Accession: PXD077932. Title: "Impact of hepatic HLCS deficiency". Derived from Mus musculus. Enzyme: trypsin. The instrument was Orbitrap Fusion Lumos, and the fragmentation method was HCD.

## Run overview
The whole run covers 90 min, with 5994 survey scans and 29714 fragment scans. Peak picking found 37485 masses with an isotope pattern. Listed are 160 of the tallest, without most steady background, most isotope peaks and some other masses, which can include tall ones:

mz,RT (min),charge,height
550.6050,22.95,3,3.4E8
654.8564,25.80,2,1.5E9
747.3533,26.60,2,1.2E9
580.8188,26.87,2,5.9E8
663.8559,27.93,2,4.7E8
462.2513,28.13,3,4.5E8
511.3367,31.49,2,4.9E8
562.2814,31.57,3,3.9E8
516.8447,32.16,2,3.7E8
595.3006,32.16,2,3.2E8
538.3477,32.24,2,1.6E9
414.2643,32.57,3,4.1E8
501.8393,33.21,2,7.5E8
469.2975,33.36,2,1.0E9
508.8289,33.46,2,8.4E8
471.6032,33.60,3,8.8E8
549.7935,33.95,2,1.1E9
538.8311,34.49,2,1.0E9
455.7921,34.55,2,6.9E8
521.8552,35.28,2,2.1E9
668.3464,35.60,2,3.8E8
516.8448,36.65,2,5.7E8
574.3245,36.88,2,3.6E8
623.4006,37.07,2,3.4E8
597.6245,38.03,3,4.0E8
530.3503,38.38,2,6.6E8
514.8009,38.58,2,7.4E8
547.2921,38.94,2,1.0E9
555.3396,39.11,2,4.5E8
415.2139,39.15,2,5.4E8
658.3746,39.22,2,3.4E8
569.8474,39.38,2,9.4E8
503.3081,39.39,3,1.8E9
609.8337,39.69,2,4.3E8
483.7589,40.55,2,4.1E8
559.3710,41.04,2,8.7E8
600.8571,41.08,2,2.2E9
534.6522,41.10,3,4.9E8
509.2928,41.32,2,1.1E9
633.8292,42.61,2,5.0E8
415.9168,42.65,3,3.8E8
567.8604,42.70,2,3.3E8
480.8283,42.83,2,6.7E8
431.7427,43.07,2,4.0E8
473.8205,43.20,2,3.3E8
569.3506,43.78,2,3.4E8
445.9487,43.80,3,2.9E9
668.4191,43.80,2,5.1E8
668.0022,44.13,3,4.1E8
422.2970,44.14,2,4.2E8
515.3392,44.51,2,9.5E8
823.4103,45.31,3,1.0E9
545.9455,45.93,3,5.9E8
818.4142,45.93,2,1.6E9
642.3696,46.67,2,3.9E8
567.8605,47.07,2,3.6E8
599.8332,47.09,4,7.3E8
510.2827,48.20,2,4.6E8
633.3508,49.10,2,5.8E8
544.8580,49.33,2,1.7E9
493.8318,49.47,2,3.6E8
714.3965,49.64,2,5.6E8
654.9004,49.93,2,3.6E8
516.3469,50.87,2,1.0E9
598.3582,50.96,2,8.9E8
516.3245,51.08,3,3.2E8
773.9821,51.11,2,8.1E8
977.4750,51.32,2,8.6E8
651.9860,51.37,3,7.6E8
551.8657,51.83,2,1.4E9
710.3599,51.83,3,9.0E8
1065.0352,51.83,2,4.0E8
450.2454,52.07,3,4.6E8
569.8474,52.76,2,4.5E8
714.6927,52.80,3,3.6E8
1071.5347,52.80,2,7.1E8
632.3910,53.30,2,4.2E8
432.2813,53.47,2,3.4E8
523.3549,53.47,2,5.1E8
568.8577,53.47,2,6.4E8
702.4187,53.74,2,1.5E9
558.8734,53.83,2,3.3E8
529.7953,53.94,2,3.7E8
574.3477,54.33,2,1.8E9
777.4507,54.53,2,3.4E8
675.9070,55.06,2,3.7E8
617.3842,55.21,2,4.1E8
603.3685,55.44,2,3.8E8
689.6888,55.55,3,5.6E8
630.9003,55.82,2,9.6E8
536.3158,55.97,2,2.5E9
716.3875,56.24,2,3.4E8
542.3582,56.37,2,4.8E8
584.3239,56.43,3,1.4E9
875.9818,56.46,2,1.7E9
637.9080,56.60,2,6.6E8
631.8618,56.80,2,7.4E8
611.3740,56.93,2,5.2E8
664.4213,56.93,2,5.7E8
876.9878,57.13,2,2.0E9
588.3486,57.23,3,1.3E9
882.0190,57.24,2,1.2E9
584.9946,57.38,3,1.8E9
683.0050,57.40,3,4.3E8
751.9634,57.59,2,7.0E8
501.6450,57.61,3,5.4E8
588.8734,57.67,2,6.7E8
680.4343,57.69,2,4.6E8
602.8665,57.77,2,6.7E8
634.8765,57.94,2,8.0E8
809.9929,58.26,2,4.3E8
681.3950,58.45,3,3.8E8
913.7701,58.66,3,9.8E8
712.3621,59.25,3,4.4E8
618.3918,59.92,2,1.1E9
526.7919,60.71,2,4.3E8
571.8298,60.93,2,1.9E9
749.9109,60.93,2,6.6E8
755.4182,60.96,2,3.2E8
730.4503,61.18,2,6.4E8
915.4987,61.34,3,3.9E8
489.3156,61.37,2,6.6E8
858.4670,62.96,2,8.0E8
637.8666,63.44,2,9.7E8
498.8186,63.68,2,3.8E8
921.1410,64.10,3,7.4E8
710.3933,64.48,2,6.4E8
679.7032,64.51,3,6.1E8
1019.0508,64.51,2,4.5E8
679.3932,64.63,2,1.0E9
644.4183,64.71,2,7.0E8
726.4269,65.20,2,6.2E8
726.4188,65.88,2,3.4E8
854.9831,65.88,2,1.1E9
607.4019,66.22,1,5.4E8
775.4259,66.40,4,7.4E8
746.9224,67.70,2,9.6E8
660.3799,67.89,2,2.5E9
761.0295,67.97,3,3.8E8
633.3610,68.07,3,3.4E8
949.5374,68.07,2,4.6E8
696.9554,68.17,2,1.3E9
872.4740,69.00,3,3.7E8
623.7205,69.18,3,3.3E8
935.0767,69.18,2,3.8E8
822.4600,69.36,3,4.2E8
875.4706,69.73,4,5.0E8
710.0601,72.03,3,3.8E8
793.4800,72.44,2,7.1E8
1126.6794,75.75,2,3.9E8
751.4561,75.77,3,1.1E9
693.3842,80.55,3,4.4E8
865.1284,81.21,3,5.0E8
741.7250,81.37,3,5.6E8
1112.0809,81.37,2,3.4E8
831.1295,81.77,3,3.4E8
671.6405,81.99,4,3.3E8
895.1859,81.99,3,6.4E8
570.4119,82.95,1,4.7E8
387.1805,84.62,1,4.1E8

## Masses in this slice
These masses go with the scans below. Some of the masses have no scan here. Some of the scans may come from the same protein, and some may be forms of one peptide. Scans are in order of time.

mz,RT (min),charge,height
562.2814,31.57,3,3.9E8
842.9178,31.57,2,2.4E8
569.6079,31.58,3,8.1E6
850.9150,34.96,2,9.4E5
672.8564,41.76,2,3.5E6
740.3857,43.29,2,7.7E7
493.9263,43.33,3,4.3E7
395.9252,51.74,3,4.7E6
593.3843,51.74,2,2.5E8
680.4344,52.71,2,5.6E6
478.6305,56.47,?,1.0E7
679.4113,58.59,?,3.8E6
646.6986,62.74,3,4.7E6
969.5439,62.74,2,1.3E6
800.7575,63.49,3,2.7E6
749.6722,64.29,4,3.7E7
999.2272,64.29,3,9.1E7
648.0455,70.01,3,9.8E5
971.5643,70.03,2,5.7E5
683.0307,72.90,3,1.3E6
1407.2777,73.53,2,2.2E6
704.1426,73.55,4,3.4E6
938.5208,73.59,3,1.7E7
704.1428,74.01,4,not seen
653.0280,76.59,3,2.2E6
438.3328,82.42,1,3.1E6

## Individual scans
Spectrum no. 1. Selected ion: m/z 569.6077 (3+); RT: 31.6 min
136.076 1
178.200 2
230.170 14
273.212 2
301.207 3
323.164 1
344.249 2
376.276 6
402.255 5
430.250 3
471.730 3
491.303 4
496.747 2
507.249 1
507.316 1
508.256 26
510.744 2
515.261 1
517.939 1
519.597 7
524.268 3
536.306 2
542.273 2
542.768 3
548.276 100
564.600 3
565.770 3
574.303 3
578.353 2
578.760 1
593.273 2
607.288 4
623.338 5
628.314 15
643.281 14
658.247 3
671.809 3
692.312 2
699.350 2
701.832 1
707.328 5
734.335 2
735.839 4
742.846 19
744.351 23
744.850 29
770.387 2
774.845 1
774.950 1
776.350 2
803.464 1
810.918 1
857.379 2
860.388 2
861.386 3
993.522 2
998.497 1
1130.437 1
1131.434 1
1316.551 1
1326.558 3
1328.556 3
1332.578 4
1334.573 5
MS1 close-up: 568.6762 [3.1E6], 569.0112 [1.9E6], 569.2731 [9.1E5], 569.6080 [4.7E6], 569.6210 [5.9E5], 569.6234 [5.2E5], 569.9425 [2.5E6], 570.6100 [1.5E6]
Proposed peptides:
  [TMT6plex]-AEM[Oxidation]DAAVESC[Carbamidomethyl]K[TMT6plex], carrying a sodium ion in place of a proton (+21.982 Da) at an undetermined site, probability 0.90
Protein: Methylmalonate-semialdehyde/malonate-semialdehyde dehydrogenase [acylating], mitochondrial (Aldh6a1, Q9EQ20)
Peaks accounted for: 230.170 whole tag, 273.212 a1, 301.207 b1, 376.276 y1, 402.255 a2, 430.250 b2, 508.256 y7^2+, 536.306 y2, 548.276 parent-CH4SO^3+, 565.770 y8^2+, 623.338 y3, 628.314 b4-CH4SO, 692.312 b4, 699.350 b5-CH4SO, 770.387 b6-CH4SO

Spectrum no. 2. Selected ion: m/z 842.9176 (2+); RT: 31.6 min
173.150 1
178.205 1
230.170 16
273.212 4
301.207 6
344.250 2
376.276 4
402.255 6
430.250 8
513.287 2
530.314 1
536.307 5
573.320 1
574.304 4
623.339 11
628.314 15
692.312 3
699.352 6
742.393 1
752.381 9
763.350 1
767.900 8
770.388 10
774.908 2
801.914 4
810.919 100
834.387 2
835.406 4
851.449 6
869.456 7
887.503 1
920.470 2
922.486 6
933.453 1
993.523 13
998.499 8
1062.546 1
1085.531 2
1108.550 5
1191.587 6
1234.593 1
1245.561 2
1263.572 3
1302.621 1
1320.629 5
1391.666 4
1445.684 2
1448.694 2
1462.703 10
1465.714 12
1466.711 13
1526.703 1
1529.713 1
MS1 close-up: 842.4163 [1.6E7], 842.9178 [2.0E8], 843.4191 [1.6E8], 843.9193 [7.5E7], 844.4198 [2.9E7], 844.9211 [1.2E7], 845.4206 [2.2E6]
Compared with scan 1, the neutral mass is about 21.98 Da lighter. The peaks in common include scan 1's b1, b2, b4, y1, y2 and y3.
Proposed peptides:
  [TMT6plex]-AEM[Oxidation]DAAVESC[Carbamidomethyl]K[TMT6plex], probability 0.99
Protein: Methylmalonate-semialdehyde/malonate-semialdehyde dehydrogenase [acylating], mitochondrial (Aldh6a1, Q9EQ20)
Peaks accounted for: 230.170 whole tag, 273.212 a1, 301.207 b1, 376.276 y1, 402.255 a2, 430.250 b2, 513.287 b3-CH4SO, 536.307 y2, 623.339 y3, 628.314 b4-CH4SO, 692.312 b4, 699.352 b5-CH4SO, 752.381 y4, 763.350 b5, 770.388 b6-CH4SO, 810.919 parent-CH4SO^2+, 834.387 b6, 851.449 y5, 869.456 b7-CH4SO, 922.486 y6, 933.453 b7, 993.523 y7, 998.499 b8-CH4SO, 1085.531 b9-CH4SO, 1108.550 y8, 1191.587 y9-CH4SO, 1245.561 b10-CH4SO, 1320.629 y10-CH4SO

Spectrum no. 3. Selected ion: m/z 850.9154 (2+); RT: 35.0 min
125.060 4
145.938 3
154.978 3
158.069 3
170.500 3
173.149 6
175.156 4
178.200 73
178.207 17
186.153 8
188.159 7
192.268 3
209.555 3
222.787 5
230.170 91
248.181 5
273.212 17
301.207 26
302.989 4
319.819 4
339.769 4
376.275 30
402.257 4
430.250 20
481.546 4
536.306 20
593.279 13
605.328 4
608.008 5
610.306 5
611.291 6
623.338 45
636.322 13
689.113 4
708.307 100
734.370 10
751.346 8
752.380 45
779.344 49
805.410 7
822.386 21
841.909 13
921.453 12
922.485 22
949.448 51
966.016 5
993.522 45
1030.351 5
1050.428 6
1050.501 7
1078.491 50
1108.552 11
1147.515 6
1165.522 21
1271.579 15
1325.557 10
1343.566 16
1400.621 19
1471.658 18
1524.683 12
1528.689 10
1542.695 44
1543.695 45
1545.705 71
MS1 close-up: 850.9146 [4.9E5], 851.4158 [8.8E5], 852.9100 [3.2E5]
Compared with scan 2, this peptide measures about 16.00 Da heavier. Recurring here: that scan's b2, y1, y2, y3, y4, y6, y7 and y8. Shifted by that mass: scan 2's b4 to 708.307, b5 to 779.344, b7 to 949.448.
Proposed peptides:
  [TMT6plex]-AEM[Dioxidation]DAAVESC[Carbamidomethyl]K[TMT6plex], probability 0.90
Protein: Methylmalonate-semialdehyde/malonate-semialdehyde dehydrogenase [acylating], mitochondrial (Aldh6a1, Q9EQ20)
Peaks accounted for: 230.170 whole tag, 273.212 a1, 301.207 b1, 376.275 y1, 402.257 a2, 430.250 b2, 536.306 y2, 593.279 b3, 605.328 y3-H2O, 623.338 y3, 708.307 b4, 734.370 y4-H2O, 751.346 a5, 752.380 y4, 779.344 b5, 841.909 parent-H2O^2+, 921.453 a7, 922.485 y6, 949.448 b7, 993.522 y7, 1050.501 a8, 1078.491 b8, 1108.552 y8, 1147.515 b9-H2O, 1165.522 b9, 1271.579 y9, 1325.557 b10, 1400.621 y10

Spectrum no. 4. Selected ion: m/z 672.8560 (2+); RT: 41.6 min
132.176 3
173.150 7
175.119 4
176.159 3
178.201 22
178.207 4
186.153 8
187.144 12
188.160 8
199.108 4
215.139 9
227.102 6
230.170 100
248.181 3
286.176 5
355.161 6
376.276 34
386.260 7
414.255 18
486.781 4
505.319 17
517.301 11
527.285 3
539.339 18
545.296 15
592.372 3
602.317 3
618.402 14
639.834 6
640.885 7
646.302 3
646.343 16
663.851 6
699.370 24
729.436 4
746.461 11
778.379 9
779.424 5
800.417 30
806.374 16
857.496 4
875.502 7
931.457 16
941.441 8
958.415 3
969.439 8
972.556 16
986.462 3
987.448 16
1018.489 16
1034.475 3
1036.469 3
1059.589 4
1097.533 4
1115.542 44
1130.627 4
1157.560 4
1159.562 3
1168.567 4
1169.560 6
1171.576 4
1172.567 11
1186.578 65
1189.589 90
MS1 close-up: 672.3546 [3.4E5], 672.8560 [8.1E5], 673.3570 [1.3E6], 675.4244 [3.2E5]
Proposed peptides:
  [TMT6plex]-PSMTC[Carbamidomethyl]YK[TMT6plex], probability 0.99
Protein: Methylmalonate-semialdehyde/malonate-semialdehyde dehydrogenase [acylating], mitochondrial (Aldh6a1, Q9EQ20)
Peaks accounted for: 230.170 whole tag, 376.276 y1, 386.260 a2, 414.255 b2, 517.301 a3, 527.285 b3-H2O, 539.339 y2, 545.296 b3, 646.343 b4, 663.851 parent-H2O^2+, 699.370 y3, 778.379 a5, 800.417 y4, 806.374 b5, 931.457 y5, 941.441 a6, 969.439 b6, 1018.489 y6

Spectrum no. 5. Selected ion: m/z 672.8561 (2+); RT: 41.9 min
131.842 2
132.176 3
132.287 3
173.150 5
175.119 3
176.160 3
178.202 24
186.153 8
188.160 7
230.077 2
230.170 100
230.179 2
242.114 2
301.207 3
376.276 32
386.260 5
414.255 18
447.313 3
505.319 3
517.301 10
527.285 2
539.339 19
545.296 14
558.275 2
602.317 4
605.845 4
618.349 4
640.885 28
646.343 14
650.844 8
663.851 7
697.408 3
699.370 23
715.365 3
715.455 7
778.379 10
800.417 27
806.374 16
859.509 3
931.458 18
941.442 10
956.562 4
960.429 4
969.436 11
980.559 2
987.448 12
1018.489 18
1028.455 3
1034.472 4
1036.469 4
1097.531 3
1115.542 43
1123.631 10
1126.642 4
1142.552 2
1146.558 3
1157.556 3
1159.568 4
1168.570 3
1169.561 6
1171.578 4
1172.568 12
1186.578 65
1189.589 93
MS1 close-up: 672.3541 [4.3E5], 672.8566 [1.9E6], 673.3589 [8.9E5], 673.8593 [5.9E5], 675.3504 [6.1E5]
Same precursor as scan 4 and at about the same time. The peaks in common include that scan's b5, b6, y1, y2, y3, y4, y5 and y6.
Proposed peptides:
  [TMT6plex]-PSMTC[Carbamidomethyl]YK[TMT6plex], probability 0.99
Protein: Methylmalonate-semialdehyde/malonate-semialdehyde dehydrogenase [acylating], mitochondrial (Aldh6a1, Q9EQ20)
Peaks accounted for: 230.170 whole tag, 376.276 y1, 386.260 a2, 414.255 b2, 517.301 a3, 527.285 b3-H2O, 539.339 y2, 545.296 b3, 618.349 a4, 646.343 b4, 663.851 parent-H2O^2+, 699.370 y3, 778.379 a5, 800.417 y4, 806.374 b5, 931.458 y5, 941.442 a6, 969.436 b6, 1018.489 y6

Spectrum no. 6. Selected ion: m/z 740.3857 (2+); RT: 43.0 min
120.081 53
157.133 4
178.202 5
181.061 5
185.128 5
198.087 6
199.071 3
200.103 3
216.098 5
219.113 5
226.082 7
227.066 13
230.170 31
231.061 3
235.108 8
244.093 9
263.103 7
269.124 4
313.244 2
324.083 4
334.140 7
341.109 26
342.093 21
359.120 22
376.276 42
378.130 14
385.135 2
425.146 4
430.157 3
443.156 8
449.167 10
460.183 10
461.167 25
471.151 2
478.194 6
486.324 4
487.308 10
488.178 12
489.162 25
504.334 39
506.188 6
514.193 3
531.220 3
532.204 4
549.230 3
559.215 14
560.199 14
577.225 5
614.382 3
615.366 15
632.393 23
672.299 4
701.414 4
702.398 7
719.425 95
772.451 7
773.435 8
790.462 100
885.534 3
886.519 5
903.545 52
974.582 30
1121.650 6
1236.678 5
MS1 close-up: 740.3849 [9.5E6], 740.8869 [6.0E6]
Proposed peptides:
  QDDFALASQQK[TMT6plex], probability 0.99
Protein: 3-ketoacyl-CoA thiolase A, peroxisomal (Acaa1a, Q921H8)
Peaks accounted for: 120.081 immonium F, 157.133 internal AL-CO, 185.128 internal AL, 216.098 a2, 219.113 internal FA, 226.082 b2-H2O, 227.066 b2-NH3, 230.170 whole tag, 231.061 internal DD, 235.108 internal DF-CO, 244.093 b2, 263.103 internal DF, 334.140 internal DFA, 341.109 b3-H2O, 342.093 b3-NH3, 359.120 b3, 376.276 y1, 378.130 internal DDF, 449.167 internal DDFA, 478.194 a4, 486.324 y2-H2O, 487.308 y2-NH3, 488.178 b4-H2O, 489.162 b4-NH3, 504.334 y2, 506.188 b4, 549.230 a5, 559.215 b5-H2O, 560.199 b5-NH3, 577.225 b5, 614.382 y3-H2O, 615.366 y3-NH3, 632.393 y3, 672.299 b6-H2O, 701.414 y4-H2O, 702.398 y4-NH3, 719.425 y4, 772.451 y5-H2O, 773.435 y5-NH3, 790.462 y5, 885.534 y6-H2O, 886.519 y6-NH3, 903.545 y6, 974.582 y7, 1121.650 y8, 1236.678 y9

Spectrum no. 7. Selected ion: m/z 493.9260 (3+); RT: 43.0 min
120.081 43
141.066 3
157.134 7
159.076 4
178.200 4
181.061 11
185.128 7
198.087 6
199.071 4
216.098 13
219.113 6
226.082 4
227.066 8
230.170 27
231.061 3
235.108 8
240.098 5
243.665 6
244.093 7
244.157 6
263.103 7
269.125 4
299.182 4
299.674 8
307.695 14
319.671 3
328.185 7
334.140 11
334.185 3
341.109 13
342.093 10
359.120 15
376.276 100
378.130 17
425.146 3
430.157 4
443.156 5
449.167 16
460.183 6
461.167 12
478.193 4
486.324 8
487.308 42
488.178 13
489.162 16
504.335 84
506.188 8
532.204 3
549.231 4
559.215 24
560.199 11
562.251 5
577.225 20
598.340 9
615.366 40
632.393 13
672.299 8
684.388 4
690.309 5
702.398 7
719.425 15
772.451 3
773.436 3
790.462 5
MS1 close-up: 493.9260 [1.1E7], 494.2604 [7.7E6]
Same neutral mass as scan 6, at another charge and at about the same time. Recurring here: scan 6's b3, b4, b5, y1, y2, y3, y4 and y5.
Proposed peptides:
  QDDFALASQQK[TMT6plex], probability 0.99
Protein: 3-ketoacyl-CoA thiolase A, peroxisomal (Acaa1a, Q921H8)
Peaks accounted for: 120.081 immonium F, 141.066 internal AS-H2O, 157.134 internal AL-CO, 159.076 internal AS, 185.128 internal AL, 216.098 a2, 219.113 internal FA, 226.082 b2-H2O, 227.066 b2-NH3, 230.170 whole tag, 231.061 internal DD, 235.108 internal DF-CO, 244.093 b2, 244.157 y2-NH3^2+, 263.103 internal DF, 334.140 internal DFA, 341.109 b3-H2O, 342.093 b3-NH3, 359.120 b3, 376.276 y1, 378.130 internal DDF, 449.167 internal DDFA, 478.193 a4, 486.324 y2-H2O, 487.308 y2-NH3, 488.178 b4-H2O, 489.162 b4-NH3, 504.335 y2, 506.188 b4, 549.231 a5, 559.215 b5-H2O, 560.199 b5-NH3, 577.225 b5, 615.366 y3-NH3, 632.393 y3, 672.299 b6-H2O, 690.309 b6, 702.398 y4-NH3, 719.425 y4, 772.451 y5-H2O, 773.436 y5-NH3, 790.462 y5

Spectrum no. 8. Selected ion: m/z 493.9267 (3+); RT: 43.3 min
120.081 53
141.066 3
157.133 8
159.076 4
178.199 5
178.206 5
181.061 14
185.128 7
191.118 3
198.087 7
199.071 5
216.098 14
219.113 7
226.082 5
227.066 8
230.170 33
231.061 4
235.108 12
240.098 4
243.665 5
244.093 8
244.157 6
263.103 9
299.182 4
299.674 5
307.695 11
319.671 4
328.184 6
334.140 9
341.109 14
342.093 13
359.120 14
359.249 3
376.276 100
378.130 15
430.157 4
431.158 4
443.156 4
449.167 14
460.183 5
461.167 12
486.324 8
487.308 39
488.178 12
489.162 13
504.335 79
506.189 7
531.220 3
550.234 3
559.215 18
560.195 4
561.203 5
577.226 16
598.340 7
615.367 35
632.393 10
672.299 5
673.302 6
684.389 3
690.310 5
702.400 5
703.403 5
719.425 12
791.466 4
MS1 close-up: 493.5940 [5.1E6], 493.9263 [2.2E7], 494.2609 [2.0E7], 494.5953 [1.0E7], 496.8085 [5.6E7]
The same neutral mass as scan 6, in a different charge state and at about the same time. The peaks in common include that scan's b2, b3, b4, b5, y1, y2, y3 and y4.
Proposed peptides:
  QDDFALASQQK[TMT6plex], probability 0.99
Protein: 3-ketoacyl-CoA thiolase A, peroxisomal (Acaa1a, Q921H8)
Peaks accounted for: 120.081 immonium F, 141.066 internal AS-H2O, 157.133 internal AL-CO, 159.076 internal AS, 185.128 internal AL, 191.118 internal FA-CO, 216.098 a2, 219.113 internal FA, 226.082 b2-H2O, 227.066 b2-NH3, 230.170 whole tag, 231.061 internal DD, 235.108 internal DF-CO, 244.093 b2, 244.157 y2-NH3^2+, 263.103 internal DF, 334.140 internal DFA, 341.109 b3-H2O, 342.093 b3-NH3, 359.120 b3, 359.249 y1-NH3, 376.276 y1, 378.130 internal DDF, 449.167 internal DDFA, 486.324 y2-H2O, 487.308 y2-NH3, 488.178 b4-H2O, 489.162 b4-NH3, 504.335 y2, 506.189 b4, 559.215 b5-H2O, 560.195 b5-NH3, 577.226 b5, 615.367 y3-NH3, 632.393 y3, 672.299 b6-H2O, 690.310 b6, 702.400 y4-NH3, 719.425 y4

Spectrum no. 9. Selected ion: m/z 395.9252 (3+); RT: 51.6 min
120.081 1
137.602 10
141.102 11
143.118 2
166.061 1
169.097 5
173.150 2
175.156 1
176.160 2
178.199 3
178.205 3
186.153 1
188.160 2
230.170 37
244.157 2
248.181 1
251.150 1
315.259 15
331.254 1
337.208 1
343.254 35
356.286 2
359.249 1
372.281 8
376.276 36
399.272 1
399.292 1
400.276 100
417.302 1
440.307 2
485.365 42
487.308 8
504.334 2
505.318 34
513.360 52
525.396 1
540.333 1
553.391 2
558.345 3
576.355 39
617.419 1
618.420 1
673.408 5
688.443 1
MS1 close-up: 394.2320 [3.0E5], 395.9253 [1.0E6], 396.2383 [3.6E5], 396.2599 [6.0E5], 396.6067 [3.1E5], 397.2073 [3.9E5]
Proposed peptides:
  [TMT6plex]-LGIPAEK[TMT6plex], probability 0.99
Protein: 3-ketoacyl-CoA thiolase A, peroxisomal (Acaa1a, Q921H8) (or a close relative)
Peaks accounted for: 141.102 internal PA-CO, 169.097 internal PA, 230.170 whole tag, 244.157 y2-H2O^2+, 315.259 a1, 337.208 y4^2+, 343.254 b1, 359.249 y1-NH3, 372.281 a2, 376.276 y1, 400.276 b2, 485.365 a3, 487.308 y2-H2O, 505.318 y2, 513.360 b3, 558.345 y3-H2O, 576.355 y3, 673.408 y4

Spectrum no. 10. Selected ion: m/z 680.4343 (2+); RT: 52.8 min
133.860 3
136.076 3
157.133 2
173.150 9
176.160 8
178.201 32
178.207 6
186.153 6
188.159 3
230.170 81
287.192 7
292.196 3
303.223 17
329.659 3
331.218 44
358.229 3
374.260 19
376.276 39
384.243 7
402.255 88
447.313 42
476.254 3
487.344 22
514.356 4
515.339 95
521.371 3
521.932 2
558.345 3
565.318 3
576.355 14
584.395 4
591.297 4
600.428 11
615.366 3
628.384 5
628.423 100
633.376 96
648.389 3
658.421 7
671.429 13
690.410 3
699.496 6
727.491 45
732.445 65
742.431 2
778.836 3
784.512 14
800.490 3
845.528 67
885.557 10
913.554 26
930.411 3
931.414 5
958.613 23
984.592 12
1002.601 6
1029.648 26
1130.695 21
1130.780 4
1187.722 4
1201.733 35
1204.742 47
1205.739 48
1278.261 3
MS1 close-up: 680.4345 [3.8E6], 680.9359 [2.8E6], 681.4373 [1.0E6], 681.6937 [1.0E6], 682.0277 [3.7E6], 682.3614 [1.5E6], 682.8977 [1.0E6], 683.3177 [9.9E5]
Proposed peptides:
  [TMT6plex]-TAILVGEAK[TMT6plex], probability 0.99
Protein: Methylmalonate-semialdehyde/malonate-semialdehyde dehydrogenase [acylating], mitochondrial (Aldh6a1, Q9EQ20)
Peaks accounted for: 230.170 whole tag, 303.223 a1, 331.218 b1, 374.260 a2, 376.276 y1, 384.243 b2-H2O, 402.255 b2, 447.313 y2, 487.344 a3, 515.339 b3, 558.345 y3-H2O, 576.355 y3, 600.428 a4, 615.366 y4-H2O, 628.423 b4, 633.376 y4, 671.429 parent-H2O^2+, 699.496 a5, 727.491 b5, 732.445 y5, 784.512 b6, 845.528 y6, 885.557 a7, 913.554 b7, 958.613 y7, 984.592 b8, 1029.648 y8

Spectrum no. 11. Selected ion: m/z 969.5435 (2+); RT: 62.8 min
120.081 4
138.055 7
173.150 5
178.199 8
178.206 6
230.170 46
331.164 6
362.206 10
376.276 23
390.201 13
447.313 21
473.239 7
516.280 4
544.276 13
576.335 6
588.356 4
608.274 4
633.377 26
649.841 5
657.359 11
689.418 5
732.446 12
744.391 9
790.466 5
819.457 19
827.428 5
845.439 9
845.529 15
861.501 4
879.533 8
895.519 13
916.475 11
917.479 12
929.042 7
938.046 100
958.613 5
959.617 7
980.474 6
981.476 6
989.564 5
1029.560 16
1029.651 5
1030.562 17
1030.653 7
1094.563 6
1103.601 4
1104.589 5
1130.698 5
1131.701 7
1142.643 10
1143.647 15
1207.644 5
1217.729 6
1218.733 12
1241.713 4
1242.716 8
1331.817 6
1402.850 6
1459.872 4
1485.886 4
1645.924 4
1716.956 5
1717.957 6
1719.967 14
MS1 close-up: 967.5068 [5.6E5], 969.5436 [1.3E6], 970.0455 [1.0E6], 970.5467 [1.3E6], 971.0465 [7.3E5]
Compared with scan 10, the neutral mass is about 578.22 Da heavier. Shared peaks include scan 10's y1, y2, y4, y5, y6, y7 and y8. Shifted by that mass: scan 10's b2 to 980.474 (b7 here).
Proposed peptides:
  [TMT6plex]-C[Carbamidomethyl]M[Oxidation]ALSTAILVGEAK[TMT6plex], probability 0.99
Protein: Methylmalonate-semialdehyde/malonate-semialdehyde dehydrogenase [acylating], mitochondrial (Aldh6a1, Q9EQ20)
Peaks accounted for: 230.170 whole tag, 362.206 a1, 376.276 y1, 390.201 b1, 447.313 y2, 473.239 b2-CH4SO, 544.276 b3-CH4SO, 608.274 b3, 633.377 y4, 657.359 b4-CH4SO, 732.446 y5, 744.391 b5-CH4SO, 845.439 b6-CH4SO, 845.529 y6, 916.475 b7-CH4SO, 917.479 b7-CH4SO iso1, 958.613 y7, 980.474 b7, 981.476 b7 iso1, 1029.560 b8-CH4SO, 1029.651 y8, 1030.562 b8-CH4SO iso1, 1130.698 y9, 1131.701 y9 iso1, 1142.643 b9-CH4SO, 1217.729 y10, 1241.713 b10-CH4SO

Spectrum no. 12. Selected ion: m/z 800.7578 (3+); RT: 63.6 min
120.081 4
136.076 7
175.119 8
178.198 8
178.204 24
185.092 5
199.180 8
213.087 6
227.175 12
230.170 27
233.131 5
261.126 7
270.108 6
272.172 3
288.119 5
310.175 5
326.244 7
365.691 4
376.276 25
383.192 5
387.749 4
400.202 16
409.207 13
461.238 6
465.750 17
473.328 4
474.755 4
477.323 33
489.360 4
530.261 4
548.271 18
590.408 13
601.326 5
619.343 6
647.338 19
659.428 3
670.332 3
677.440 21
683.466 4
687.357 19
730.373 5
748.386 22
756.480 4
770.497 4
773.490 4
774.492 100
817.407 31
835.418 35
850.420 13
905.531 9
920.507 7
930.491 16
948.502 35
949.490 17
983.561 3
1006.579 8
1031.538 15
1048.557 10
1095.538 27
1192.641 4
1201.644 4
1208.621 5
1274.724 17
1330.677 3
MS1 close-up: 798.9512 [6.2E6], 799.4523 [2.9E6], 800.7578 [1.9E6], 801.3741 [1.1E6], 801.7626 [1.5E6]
Proposed peptides:
  [TMT6plex]-AC[Carbamidomethyl]SVTSLM[Oxidation]LGETMPSITK[TMT6plex], probability 0.99
Protein: Methylmalonate-semialdehyde/malonate-semialdehyde dehydrogenase [acylating], mitochondrial (Aldh6a1, Q9EQ20)
Peaks accounted for: 185.092 internal PS, 230.170 whole tag, 233.131 internal LM[Oxidation]-CO, 261.126 internal LM[Oxidation], 270.108 internal GET-H2O, 288.119 internal GET, 376.276 y1, 387.749 y5^2+, 461.238 b2, 477.323 y2, 530.261 b3-H2O, 548.271 b3, 590.408 y3, 619.343 a4, 647.338 b4, 659.428 y4-H2O, 677.440 y4, 730.373 b5-H2O, 748.386 b5, 756.480 y5-H2O, 774.492 y5, 817.407 b6-H2O, 835.418 b6, 905.531 y6, 920.507 a7, 930.491 b7-H2O, 948.502 b7, 1006.579 y7, 1031.538 b8-CH4SO, 1095.538 b8, 1192.641 y9, 1201.644 b10-CH4SO, 1208.621 b9

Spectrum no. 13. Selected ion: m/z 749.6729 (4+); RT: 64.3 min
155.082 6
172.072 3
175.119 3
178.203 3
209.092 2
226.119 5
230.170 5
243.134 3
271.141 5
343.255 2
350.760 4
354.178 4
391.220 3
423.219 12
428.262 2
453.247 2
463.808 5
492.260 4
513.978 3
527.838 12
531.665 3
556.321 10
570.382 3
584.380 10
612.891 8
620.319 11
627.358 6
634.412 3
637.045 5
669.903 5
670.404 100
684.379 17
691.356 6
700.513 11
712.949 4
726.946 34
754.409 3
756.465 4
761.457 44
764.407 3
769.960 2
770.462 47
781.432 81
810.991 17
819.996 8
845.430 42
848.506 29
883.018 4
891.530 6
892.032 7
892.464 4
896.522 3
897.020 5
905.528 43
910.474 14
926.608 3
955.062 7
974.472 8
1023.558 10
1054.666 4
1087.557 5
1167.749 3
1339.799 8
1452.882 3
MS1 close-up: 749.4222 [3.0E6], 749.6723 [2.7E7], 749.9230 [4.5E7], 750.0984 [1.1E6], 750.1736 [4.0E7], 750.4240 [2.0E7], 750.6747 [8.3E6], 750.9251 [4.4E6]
Proposed peptides:
  [TMT6plex]-LK[TMT6plex]PEQLGDISVGNVLEPGAGAVM[Oxidation]AR, probability 0.99
Protein: 3-ketoacyl-CoA thiolase A, peroxisomal (Acaa1a, Q921H8)
Peaks accounted for: 155.082 internal PG, 172.072 internal GN, 175.119 y1, 226.119 internal PGA, 230.170 whole tag, 243.134 internal LE, 271.141 internal VGN, 343.255 b1, 350.760 b2^2+, 354.178 internal PGAGA, 391.220 y9-CH4SO^2+, 423.219 y9^2+, 428.262 y4-CH4SO, 453.247 internal PGAGAV, 463.808 b4^2+, 492.260 y4, 527.838 b5^2+, 556.321 y6-CH4SO, 584.380 b6^2+, 612.891 b7^2+, 620.319 y6, 627.358 y7-CH4SO, 670.404 b8^2+, 684.379 y8-CH4SO, 691.356 y7, 700.513 b2, 726.946 b9^2+, 761.457 b10-H2O^2+, 770.462 b10^2+, 781.432 y9-CH4SO, 810.991 b11-H2O^2+, 819.996 b11^2+, 845.430 y9, 848.506 b12^2+, 896.522 b13-H2O^2+, 897.020 b13-NH3^2+, 905.528 b13^2+, 910.474 y10-CH4SO, 926.608 b4, 955.062 b14^2+, 974.472 y10, 1023.558 y11-CH4SO, 1054.666 b5, 1087.557 y11, 1167.749 b6, 1339.799 b8, 1452.882 b9

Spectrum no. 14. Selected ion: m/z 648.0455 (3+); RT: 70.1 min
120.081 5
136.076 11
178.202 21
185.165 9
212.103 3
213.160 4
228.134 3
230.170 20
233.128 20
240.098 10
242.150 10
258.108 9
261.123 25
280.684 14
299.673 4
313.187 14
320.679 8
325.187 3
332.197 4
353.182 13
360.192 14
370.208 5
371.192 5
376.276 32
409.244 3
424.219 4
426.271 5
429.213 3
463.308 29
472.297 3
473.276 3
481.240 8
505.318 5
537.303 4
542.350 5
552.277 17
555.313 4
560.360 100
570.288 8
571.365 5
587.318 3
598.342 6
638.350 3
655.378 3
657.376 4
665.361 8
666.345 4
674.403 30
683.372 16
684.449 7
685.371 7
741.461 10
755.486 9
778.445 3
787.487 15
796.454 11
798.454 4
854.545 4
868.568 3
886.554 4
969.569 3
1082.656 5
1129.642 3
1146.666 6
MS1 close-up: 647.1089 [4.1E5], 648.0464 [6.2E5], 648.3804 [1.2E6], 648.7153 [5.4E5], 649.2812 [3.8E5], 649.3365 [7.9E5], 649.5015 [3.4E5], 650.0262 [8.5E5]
Proposed peptides:
  EQLQALIPYVLNPSK[TMT6plex], probability 0.99
Protein: Atlastin-3 (Atl3, Q91YH5)
Peaks accounted for: 136.076 immonium Y, 185.165 internal VL-CO, 212.103 internal NP, 213.160 internal VL, 228.134 internal LN, 230.170 whole tag, 233.128 internal PY-CO, 240.098 b2-H2O, 242.150 internal QL, 258.108 b2, 261.123 internal PY, 280.684 y3^2+, 313.187 internal LQA, 325.187 internal LNP, 353.182 b3-H2O, 360.192 internal PYV, 370.208 internal QLQ, 371.192 b3, 376.276 y1, 426.271 internal LQAL, 463.308 y2, 473.276 internal IPYV, 481.240 b4-H2O, 542.350 y3-H2O, 552.277 b5-H2O, 560.360 y3, 570.288 b5, 587.318 internal PYVLN, 655.378 a6, 657.376 y4-NH3, 665.361 b6-H2O, 666.345 b6-NH3, 674.403 y4, 683.372 b6, 778.445 b7-H2O, 787.487 y5, 796.454 b7, 886.554 y6, 1129.642 y8-NH3, 1146.666 y8

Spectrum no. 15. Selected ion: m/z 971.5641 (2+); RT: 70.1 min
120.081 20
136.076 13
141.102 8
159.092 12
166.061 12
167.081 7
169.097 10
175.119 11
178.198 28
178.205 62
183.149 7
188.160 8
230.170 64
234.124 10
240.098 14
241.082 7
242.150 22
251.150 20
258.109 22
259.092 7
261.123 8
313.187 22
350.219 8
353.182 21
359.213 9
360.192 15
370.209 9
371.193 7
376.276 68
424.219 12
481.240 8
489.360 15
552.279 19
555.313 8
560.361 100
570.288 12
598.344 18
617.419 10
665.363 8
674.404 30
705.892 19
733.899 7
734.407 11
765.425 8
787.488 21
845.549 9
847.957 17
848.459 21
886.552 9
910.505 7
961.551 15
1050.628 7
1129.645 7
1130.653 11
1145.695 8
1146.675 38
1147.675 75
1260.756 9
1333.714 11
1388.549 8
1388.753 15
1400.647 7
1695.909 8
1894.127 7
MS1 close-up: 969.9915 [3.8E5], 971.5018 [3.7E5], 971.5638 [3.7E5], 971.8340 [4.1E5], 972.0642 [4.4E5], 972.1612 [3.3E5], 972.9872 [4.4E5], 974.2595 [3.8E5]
Same neutral mass as scan 14, in a different charge state and at about the same time. Recurring here: that scan's b3, b5, y1, y3, y4, y5, y6 and y8.
Proposed peptides:
  EQLQALIPYVLNPSK[TMT6plex], probability 0.99
Protein: Atlastin-3 (Atl3, Q91YH5)
Peaks accounted for: 136.076 immonium Y, 230.170 whole tag, 240.098 b2-H2O, 241.082 b2-NH3, 258.109 b2, 313.187 internal LQA, 353.182 b3-H2O, 360.192 internal PYV, 370.209 internal QLQ, 371.193 b3, 376.276 y1, 481.240 b4-H2O, 552.279 b5-H2O, 560.361 y3, 570.288 b5, 665.363 b6-H2O, 674.404 y4, 787.488 y5, 886.552 y6, 1129.645 y8-NH3, 1146.675 y8

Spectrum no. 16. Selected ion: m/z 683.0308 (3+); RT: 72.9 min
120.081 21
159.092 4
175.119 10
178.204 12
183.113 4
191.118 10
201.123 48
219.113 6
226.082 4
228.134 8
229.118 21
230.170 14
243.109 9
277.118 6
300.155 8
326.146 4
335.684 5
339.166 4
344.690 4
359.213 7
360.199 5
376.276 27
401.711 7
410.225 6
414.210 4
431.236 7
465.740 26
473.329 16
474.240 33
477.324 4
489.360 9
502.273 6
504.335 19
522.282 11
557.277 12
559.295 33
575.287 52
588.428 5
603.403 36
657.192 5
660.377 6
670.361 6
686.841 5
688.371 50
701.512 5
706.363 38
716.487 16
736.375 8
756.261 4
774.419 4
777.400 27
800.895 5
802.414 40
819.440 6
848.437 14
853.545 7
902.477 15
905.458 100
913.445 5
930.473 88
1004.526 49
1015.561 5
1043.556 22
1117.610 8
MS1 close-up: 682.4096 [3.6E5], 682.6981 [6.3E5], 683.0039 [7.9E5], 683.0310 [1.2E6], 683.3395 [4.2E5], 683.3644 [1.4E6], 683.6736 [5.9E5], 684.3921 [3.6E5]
Proposed peptides:
  [TMT6plex]-EN[Deamidated]TLNQLVGAAFGAAGQR, probability 0.99
Protein: Methylmalonate-semialdehyde/malonate-semialdehyde dehydrogenase [acylating], mitochondrial (Aldh6a1, Q9EQ20)
Peaks accounted for: 120.081 immonium F, 175.119 y1, 191.118 internal AF-CO, 219.113 internal AF, 228.134 internal LN, 230.170 whole tag, 243.109 internal NQ, 359.213 b1, 360.199 y3, 414.210 y4-NH3, 431.236 y4, 474.240 b2, 502.273 y5, 557.277 b3-H2O, 559.295 y6, 575.287 b3, 660.377 a4, 670.361 b4-H2O, 688.371 b4, 706.363 y7, 774.419 a5, 777.400 y8, 802.414 b5, 848.437 y9, 902.477 a6, 905.458 y10, 913.445 b6-NH3, 930.473 b6, 1004.526 y11, 1015.561 a7, 1043.556 b7, 1117.610 y12

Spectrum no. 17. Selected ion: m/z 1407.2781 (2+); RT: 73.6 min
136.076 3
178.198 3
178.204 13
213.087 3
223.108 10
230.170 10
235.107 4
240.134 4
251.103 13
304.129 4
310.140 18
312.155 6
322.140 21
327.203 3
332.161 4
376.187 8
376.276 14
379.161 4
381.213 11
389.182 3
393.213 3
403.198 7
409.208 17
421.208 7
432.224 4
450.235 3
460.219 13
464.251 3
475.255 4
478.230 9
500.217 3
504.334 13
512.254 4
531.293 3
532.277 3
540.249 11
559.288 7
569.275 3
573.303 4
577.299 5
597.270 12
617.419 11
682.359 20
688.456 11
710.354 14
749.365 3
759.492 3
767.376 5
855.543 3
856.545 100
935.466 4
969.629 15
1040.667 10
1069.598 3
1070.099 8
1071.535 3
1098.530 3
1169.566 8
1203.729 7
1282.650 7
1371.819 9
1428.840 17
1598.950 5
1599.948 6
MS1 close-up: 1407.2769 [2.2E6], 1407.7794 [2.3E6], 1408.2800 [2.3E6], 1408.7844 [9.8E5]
Proposed peptides:
  SYAVVGVPPDVMGIGPAYAIPAALQK[TMT6plex], probability 0.95
  SYAVGVVPPDVMGIGPAYAIPAALQK[TMT6plex], probability 0.05
The peaks leave doubt about the order of one residue pair.
Protein: 3-ketoacyl-CoA thiolase A, peroxisomal (Acaa1a, Q921H8) (or a close relative)
Peaks accounted for (top candidate): 136.076 immonium Y, 213.087 internal PD, 223.108 a2, 230.170 whole tag, 235.107 internal YA, 240.134 internal PAA, 251.103 b2, 304.129 b3-H2O, 310.140 internal PPD, 312.155 internal PDV, 322.140 b3, 327.203 internal AVVG, 332.161 internal PAY, 376.276 y1, 389.182 internal GPAY, 393.213 a4, 403.198 b4-H2O, 409.208 internal VPPD, 421.208 b4, 500.217 internal PDVMG, 504.334 y2, 540.249 internal PPDVM, 559.288 b6-H2O, 577.299 b6, 597.270 internal PPDVMG, 617.419 y3, 688.456 y4, 759.492 y5, 856.545 y6, 969.629 y7, 1040.667 y8, 1069.598 y19^2+, 1070.099 y19^2+ iso1, 1203.729 y9, 1371.819 y11, 1428.840 y12, 1598.950 y14, 1599.948 y14 iso1

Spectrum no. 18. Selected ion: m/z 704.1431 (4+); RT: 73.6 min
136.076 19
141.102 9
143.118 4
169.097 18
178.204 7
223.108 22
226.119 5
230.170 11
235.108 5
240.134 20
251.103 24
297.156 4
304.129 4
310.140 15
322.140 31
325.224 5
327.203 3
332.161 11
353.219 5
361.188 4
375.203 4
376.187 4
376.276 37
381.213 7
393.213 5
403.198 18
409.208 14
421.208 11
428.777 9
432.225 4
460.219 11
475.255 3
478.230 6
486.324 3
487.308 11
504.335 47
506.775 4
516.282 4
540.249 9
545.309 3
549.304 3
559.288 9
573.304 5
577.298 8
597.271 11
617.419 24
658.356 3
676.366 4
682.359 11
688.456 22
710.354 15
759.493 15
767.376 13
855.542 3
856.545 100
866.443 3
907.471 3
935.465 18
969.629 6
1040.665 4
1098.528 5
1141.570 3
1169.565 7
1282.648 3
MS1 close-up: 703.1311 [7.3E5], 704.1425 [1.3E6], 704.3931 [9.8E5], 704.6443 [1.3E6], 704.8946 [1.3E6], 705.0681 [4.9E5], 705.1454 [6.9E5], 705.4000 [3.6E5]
The same neutral mass as scan 17, at another charge and at about the same time. The peaks in common include scan 17's y1, y2, y3, y4, y5, y6, y7 and y8.
Proposed peptides:
  SYAVVGVPPDVMGIGPAYAIPAALQK[TMT6plex], probability 0.95
Protein: 3-ketoacyl-CoA thiolase A, peroxisomal (Acaa1a, Q921H8) (or a close relative)
Peaks accounted for: 136.076 immonium Y, 141.102 internal PA-CO, 169.097 internal PA, 223.108 a2, 226.119 internal GPA, 230.170 whole tag, 235.108 internal YA, 240.134 internal PAA, 251.103 b2, 304.129 b3-H2O, 310.140 internal PPD, 322.140 b3, 327.203 internal AVVG, 332.161 internal PAY, 353.219 internal VGVP, 376.276 y1, 393.213 a4, 403.198 b4-H2O, 409.208 internal VPPD, 421.208 b4, 428.777 y6^2+, 486.324 y2-H2O, 487.308 y2-NH3, 504.335 y2, 516.282 internal PAYAI, 540.249 internal PPDVM, 549.304 a6, 559.288 b6-H2O, 577.298 b6, 597.271 internal PPDVMG, 617.419 y3, 658.356 b7-H2O, 676.366 b7, 688.456 y4, 759.493 y5, 856.545 y6, 969.629 y7, 1040.665 y8

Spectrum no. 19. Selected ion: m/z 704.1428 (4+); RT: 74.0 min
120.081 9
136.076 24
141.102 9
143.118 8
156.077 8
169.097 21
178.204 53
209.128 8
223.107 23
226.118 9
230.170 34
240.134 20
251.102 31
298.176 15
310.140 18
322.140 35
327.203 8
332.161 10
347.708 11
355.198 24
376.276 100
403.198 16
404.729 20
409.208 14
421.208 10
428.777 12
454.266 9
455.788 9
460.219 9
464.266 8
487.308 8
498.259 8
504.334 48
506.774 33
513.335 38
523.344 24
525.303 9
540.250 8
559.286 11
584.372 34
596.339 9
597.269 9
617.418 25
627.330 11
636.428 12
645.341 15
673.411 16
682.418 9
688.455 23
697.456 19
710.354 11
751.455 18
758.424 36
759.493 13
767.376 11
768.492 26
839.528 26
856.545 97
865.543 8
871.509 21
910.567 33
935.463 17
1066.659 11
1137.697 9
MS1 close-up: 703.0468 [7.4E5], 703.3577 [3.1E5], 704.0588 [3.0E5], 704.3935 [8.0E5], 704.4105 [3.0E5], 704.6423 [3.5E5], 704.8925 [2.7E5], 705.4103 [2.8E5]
Same neutral mass as scan 17, in a different charge state and at about the same time. Shared peaks include that scan's b3, b4, y1, y2, y3, y4, y5 and y6.
Proposed peptides:
  SYAVVGVPPDVMGIGPAYAIPAALQK[TMT6plex], probability 0.90
Protein: 3-ketoacyl-CoA thiolase A, peroxisomal (Acaa1a, Q921H8) (or a close relative)
Peaks accounted for: 136.076 immonium Y, 223.107 a2, 226.118 internal GPA, 230.170 whole tag, 240.134 internal PAA, 251.102 b2, 310.140 internal PPD, 322.140 b3, 327.203 internal AVVG, 332.161 internal PAY, 376.276 y1, 403.198 b4-H2O, 409.208 internal VPPD, 421.208 b4, 428.777 y6^2+, 487.308 y2-NH3, 504.334 y2, 540.250 internal PPDVM, 559.286 b6-H2O, 597.269 internal PPDVMG, 617.418 y3, 688.455 y4, 759.493 y5, 856.545 y6

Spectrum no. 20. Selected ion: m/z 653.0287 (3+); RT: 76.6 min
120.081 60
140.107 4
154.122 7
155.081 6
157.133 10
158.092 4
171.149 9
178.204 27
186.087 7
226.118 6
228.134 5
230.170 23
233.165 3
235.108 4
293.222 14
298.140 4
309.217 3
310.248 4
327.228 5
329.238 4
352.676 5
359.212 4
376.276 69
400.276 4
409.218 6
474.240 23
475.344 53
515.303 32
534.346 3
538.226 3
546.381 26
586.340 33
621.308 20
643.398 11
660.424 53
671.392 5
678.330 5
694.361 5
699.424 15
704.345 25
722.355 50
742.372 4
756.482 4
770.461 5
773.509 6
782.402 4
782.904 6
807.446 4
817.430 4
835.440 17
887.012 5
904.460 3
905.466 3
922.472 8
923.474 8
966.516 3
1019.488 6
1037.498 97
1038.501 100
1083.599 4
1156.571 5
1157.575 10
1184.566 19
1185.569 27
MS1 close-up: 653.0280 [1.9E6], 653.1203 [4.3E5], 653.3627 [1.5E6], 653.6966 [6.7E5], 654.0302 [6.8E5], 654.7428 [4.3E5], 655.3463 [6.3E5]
Proposed peptides:
  [TMT6plex]-EDFTLSDFINAVK[TMT6plex], probability 0.99
Protein: Ubiquitin-like modifier-activating enzyme 6 (Uba6, Q8C7R4)
Peaks accounted for: 120.081 immonium F, 158.092 internal NA-CO, 186.087 internal NA, 228.134 internal IN, 230.170 whole tag, 359.212 b1, 376.276 y1, 474.240 b2, 475.344 y2, 546.381 y3, 621.308 b3, 643.398 y4-NH3, 660.424 y4, 694.361 a4, 704.345 b4-H2O, 722.355 b4, 756.482 y5-NH3, 773.509 y5, 807.446 a5, 817.430 b5-H2O, 835.440 b5, 904.460 b6-H2O, 905.466 b6-H2O iso1, 922.472 b6, 923.474 b6 iso1, 1019.488 b7-H2O, 1037.498 b7, 1038.501 b7 iso1, 1156.571 a8, 1184.566 b8, 1185.569 b8 iso1

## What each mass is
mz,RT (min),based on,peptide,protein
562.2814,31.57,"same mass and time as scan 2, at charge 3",[TMT6plex]-AEM[Oxidation]DAAVESC[Carbamidomethyl]K[TMT6plex],Aldh6a1
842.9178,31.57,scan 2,[TMT6plex]-AEM[Oxidation]DAAVESC[Carbamidomethyl]K[TMT6plex],Aldh6a1
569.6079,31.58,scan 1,"[TMT6plex]-AEM[Oxidation]DAAVESC[Carbamidomethyl]K[TMT6plex] and a sodium ion in place of a proton (+21.982 Da), position not fixed by the fragments",Aldh6a1
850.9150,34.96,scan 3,[TMT6plex]-AEM[Dioxidation]DAAVESC[Carbamidomethyl]K[TMT6plex],Aldh6a1
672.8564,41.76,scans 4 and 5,[TMT6plex]-PSMTC[Carbamidomethyl]YK[TMT6plex],Aldh6a1
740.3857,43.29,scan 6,QDDFALASQQK[TMT6plex],Acaa1a
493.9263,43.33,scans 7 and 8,QDDFALASQQK[TMT6plex],Acaa1a
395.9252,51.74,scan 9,[TMT6plex]-LGIPAEK[TMT6plex],Acaa1a (or a close relative)
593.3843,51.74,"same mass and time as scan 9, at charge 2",[TMT6plex]-LGIPAEK[TMT6plex],Acaa1a (or a close relative)
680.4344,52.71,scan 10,[TMT6plex]-TAILVGEAK[TMT6plex],Aldh6a1
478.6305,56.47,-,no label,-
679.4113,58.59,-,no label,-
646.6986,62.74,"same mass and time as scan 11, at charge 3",[TMT6plex]-C[Carbamidomethyl]M[Oxidation]ALSTAILVGEAK[TMT6plex],Aldh6a1
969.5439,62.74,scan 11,[TMT6plex]-C[Carbamidomethyl]M[Oxidation]ALSTAILVGEAK[TMT6plex],Aldh6a1
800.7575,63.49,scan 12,[TMT6plex]-AC[Carbamidomethyl]SVTSLM[Oxidation]LGETMPSITK[TMT6plex],Aldh6a1
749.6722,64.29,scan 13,[TMT6plex]-LK[TMT6plex]PEQLGDISVGNVLEPGAGAVM[Oxidation]AR,Acaa1a
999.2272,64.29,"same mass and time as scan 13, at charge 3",[TMT6plex]-LK[TMT6plex]PEQLGDISVGNVLEPGAGAVM[Oxidation]AR,Acaa1a
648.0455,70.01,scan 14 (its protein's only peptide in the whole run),EQLQALIPYVLNPSK[TMT6plex],Atl3 (rests on one peptide)
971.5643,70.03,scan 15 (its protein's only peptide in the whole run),EQLQALIPYVLNPSK[TMT6plex],Atl3 (rests on one peptide)
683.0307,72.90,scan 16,[TMT6plex]-EN[Deamidated]TLNQLVGAAFGAAGQR,Aldh6a1
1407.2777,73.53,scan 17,SYAVVGVPPDVMGIGPAYAIPAALQK[TMT6plex],Acaa1a (or a close relative)
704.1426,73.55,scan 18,SYAVVGVPPDVMGIGPAYAIPAALQK[TMT6plex],Acaa1a (or a close relative)
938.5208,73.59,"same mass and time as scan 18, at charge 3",SYAVVGVPPDVMGIGPAYAIPAALQK[TMT6plex],Acaa1a (or a close relative)
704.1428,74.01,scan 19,SYAVVGVPPDVMGIGPAYAIPAALQK[TMT6plex],Acaa1a (or a close relative)
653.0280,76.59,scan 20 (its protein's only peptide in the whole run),[TMT6plex]-EDFTLSDFINAVK[TMT6plex],Uba6 (rests on one peptide)
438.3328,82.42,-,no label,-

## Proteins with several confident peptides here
- Scans 1, 2, 3, 4, 5, 10, 11, 12 and 16: 6 peptides of Methylmalonate-semialdehyde/malonate-semialdehyde dehydrogenase [acylating], mitochondrial (Aldh6a1, Q9EQ20). These scans cover residues 77-87, 148-165, 299-330 and 409-415 of its 535 residues.
- Scans 6, 7, 8, 9, 13, 17, 18 and 19: 4 peptides of 3-ketoacyl-CoA thiolase A, peroxisomal (Acaa1a, Q921H8). These scans cover residues 78-102, 199-209, 306-331 and 359-365 of its 424 residues. 2 of the peptides could also come from a close relative.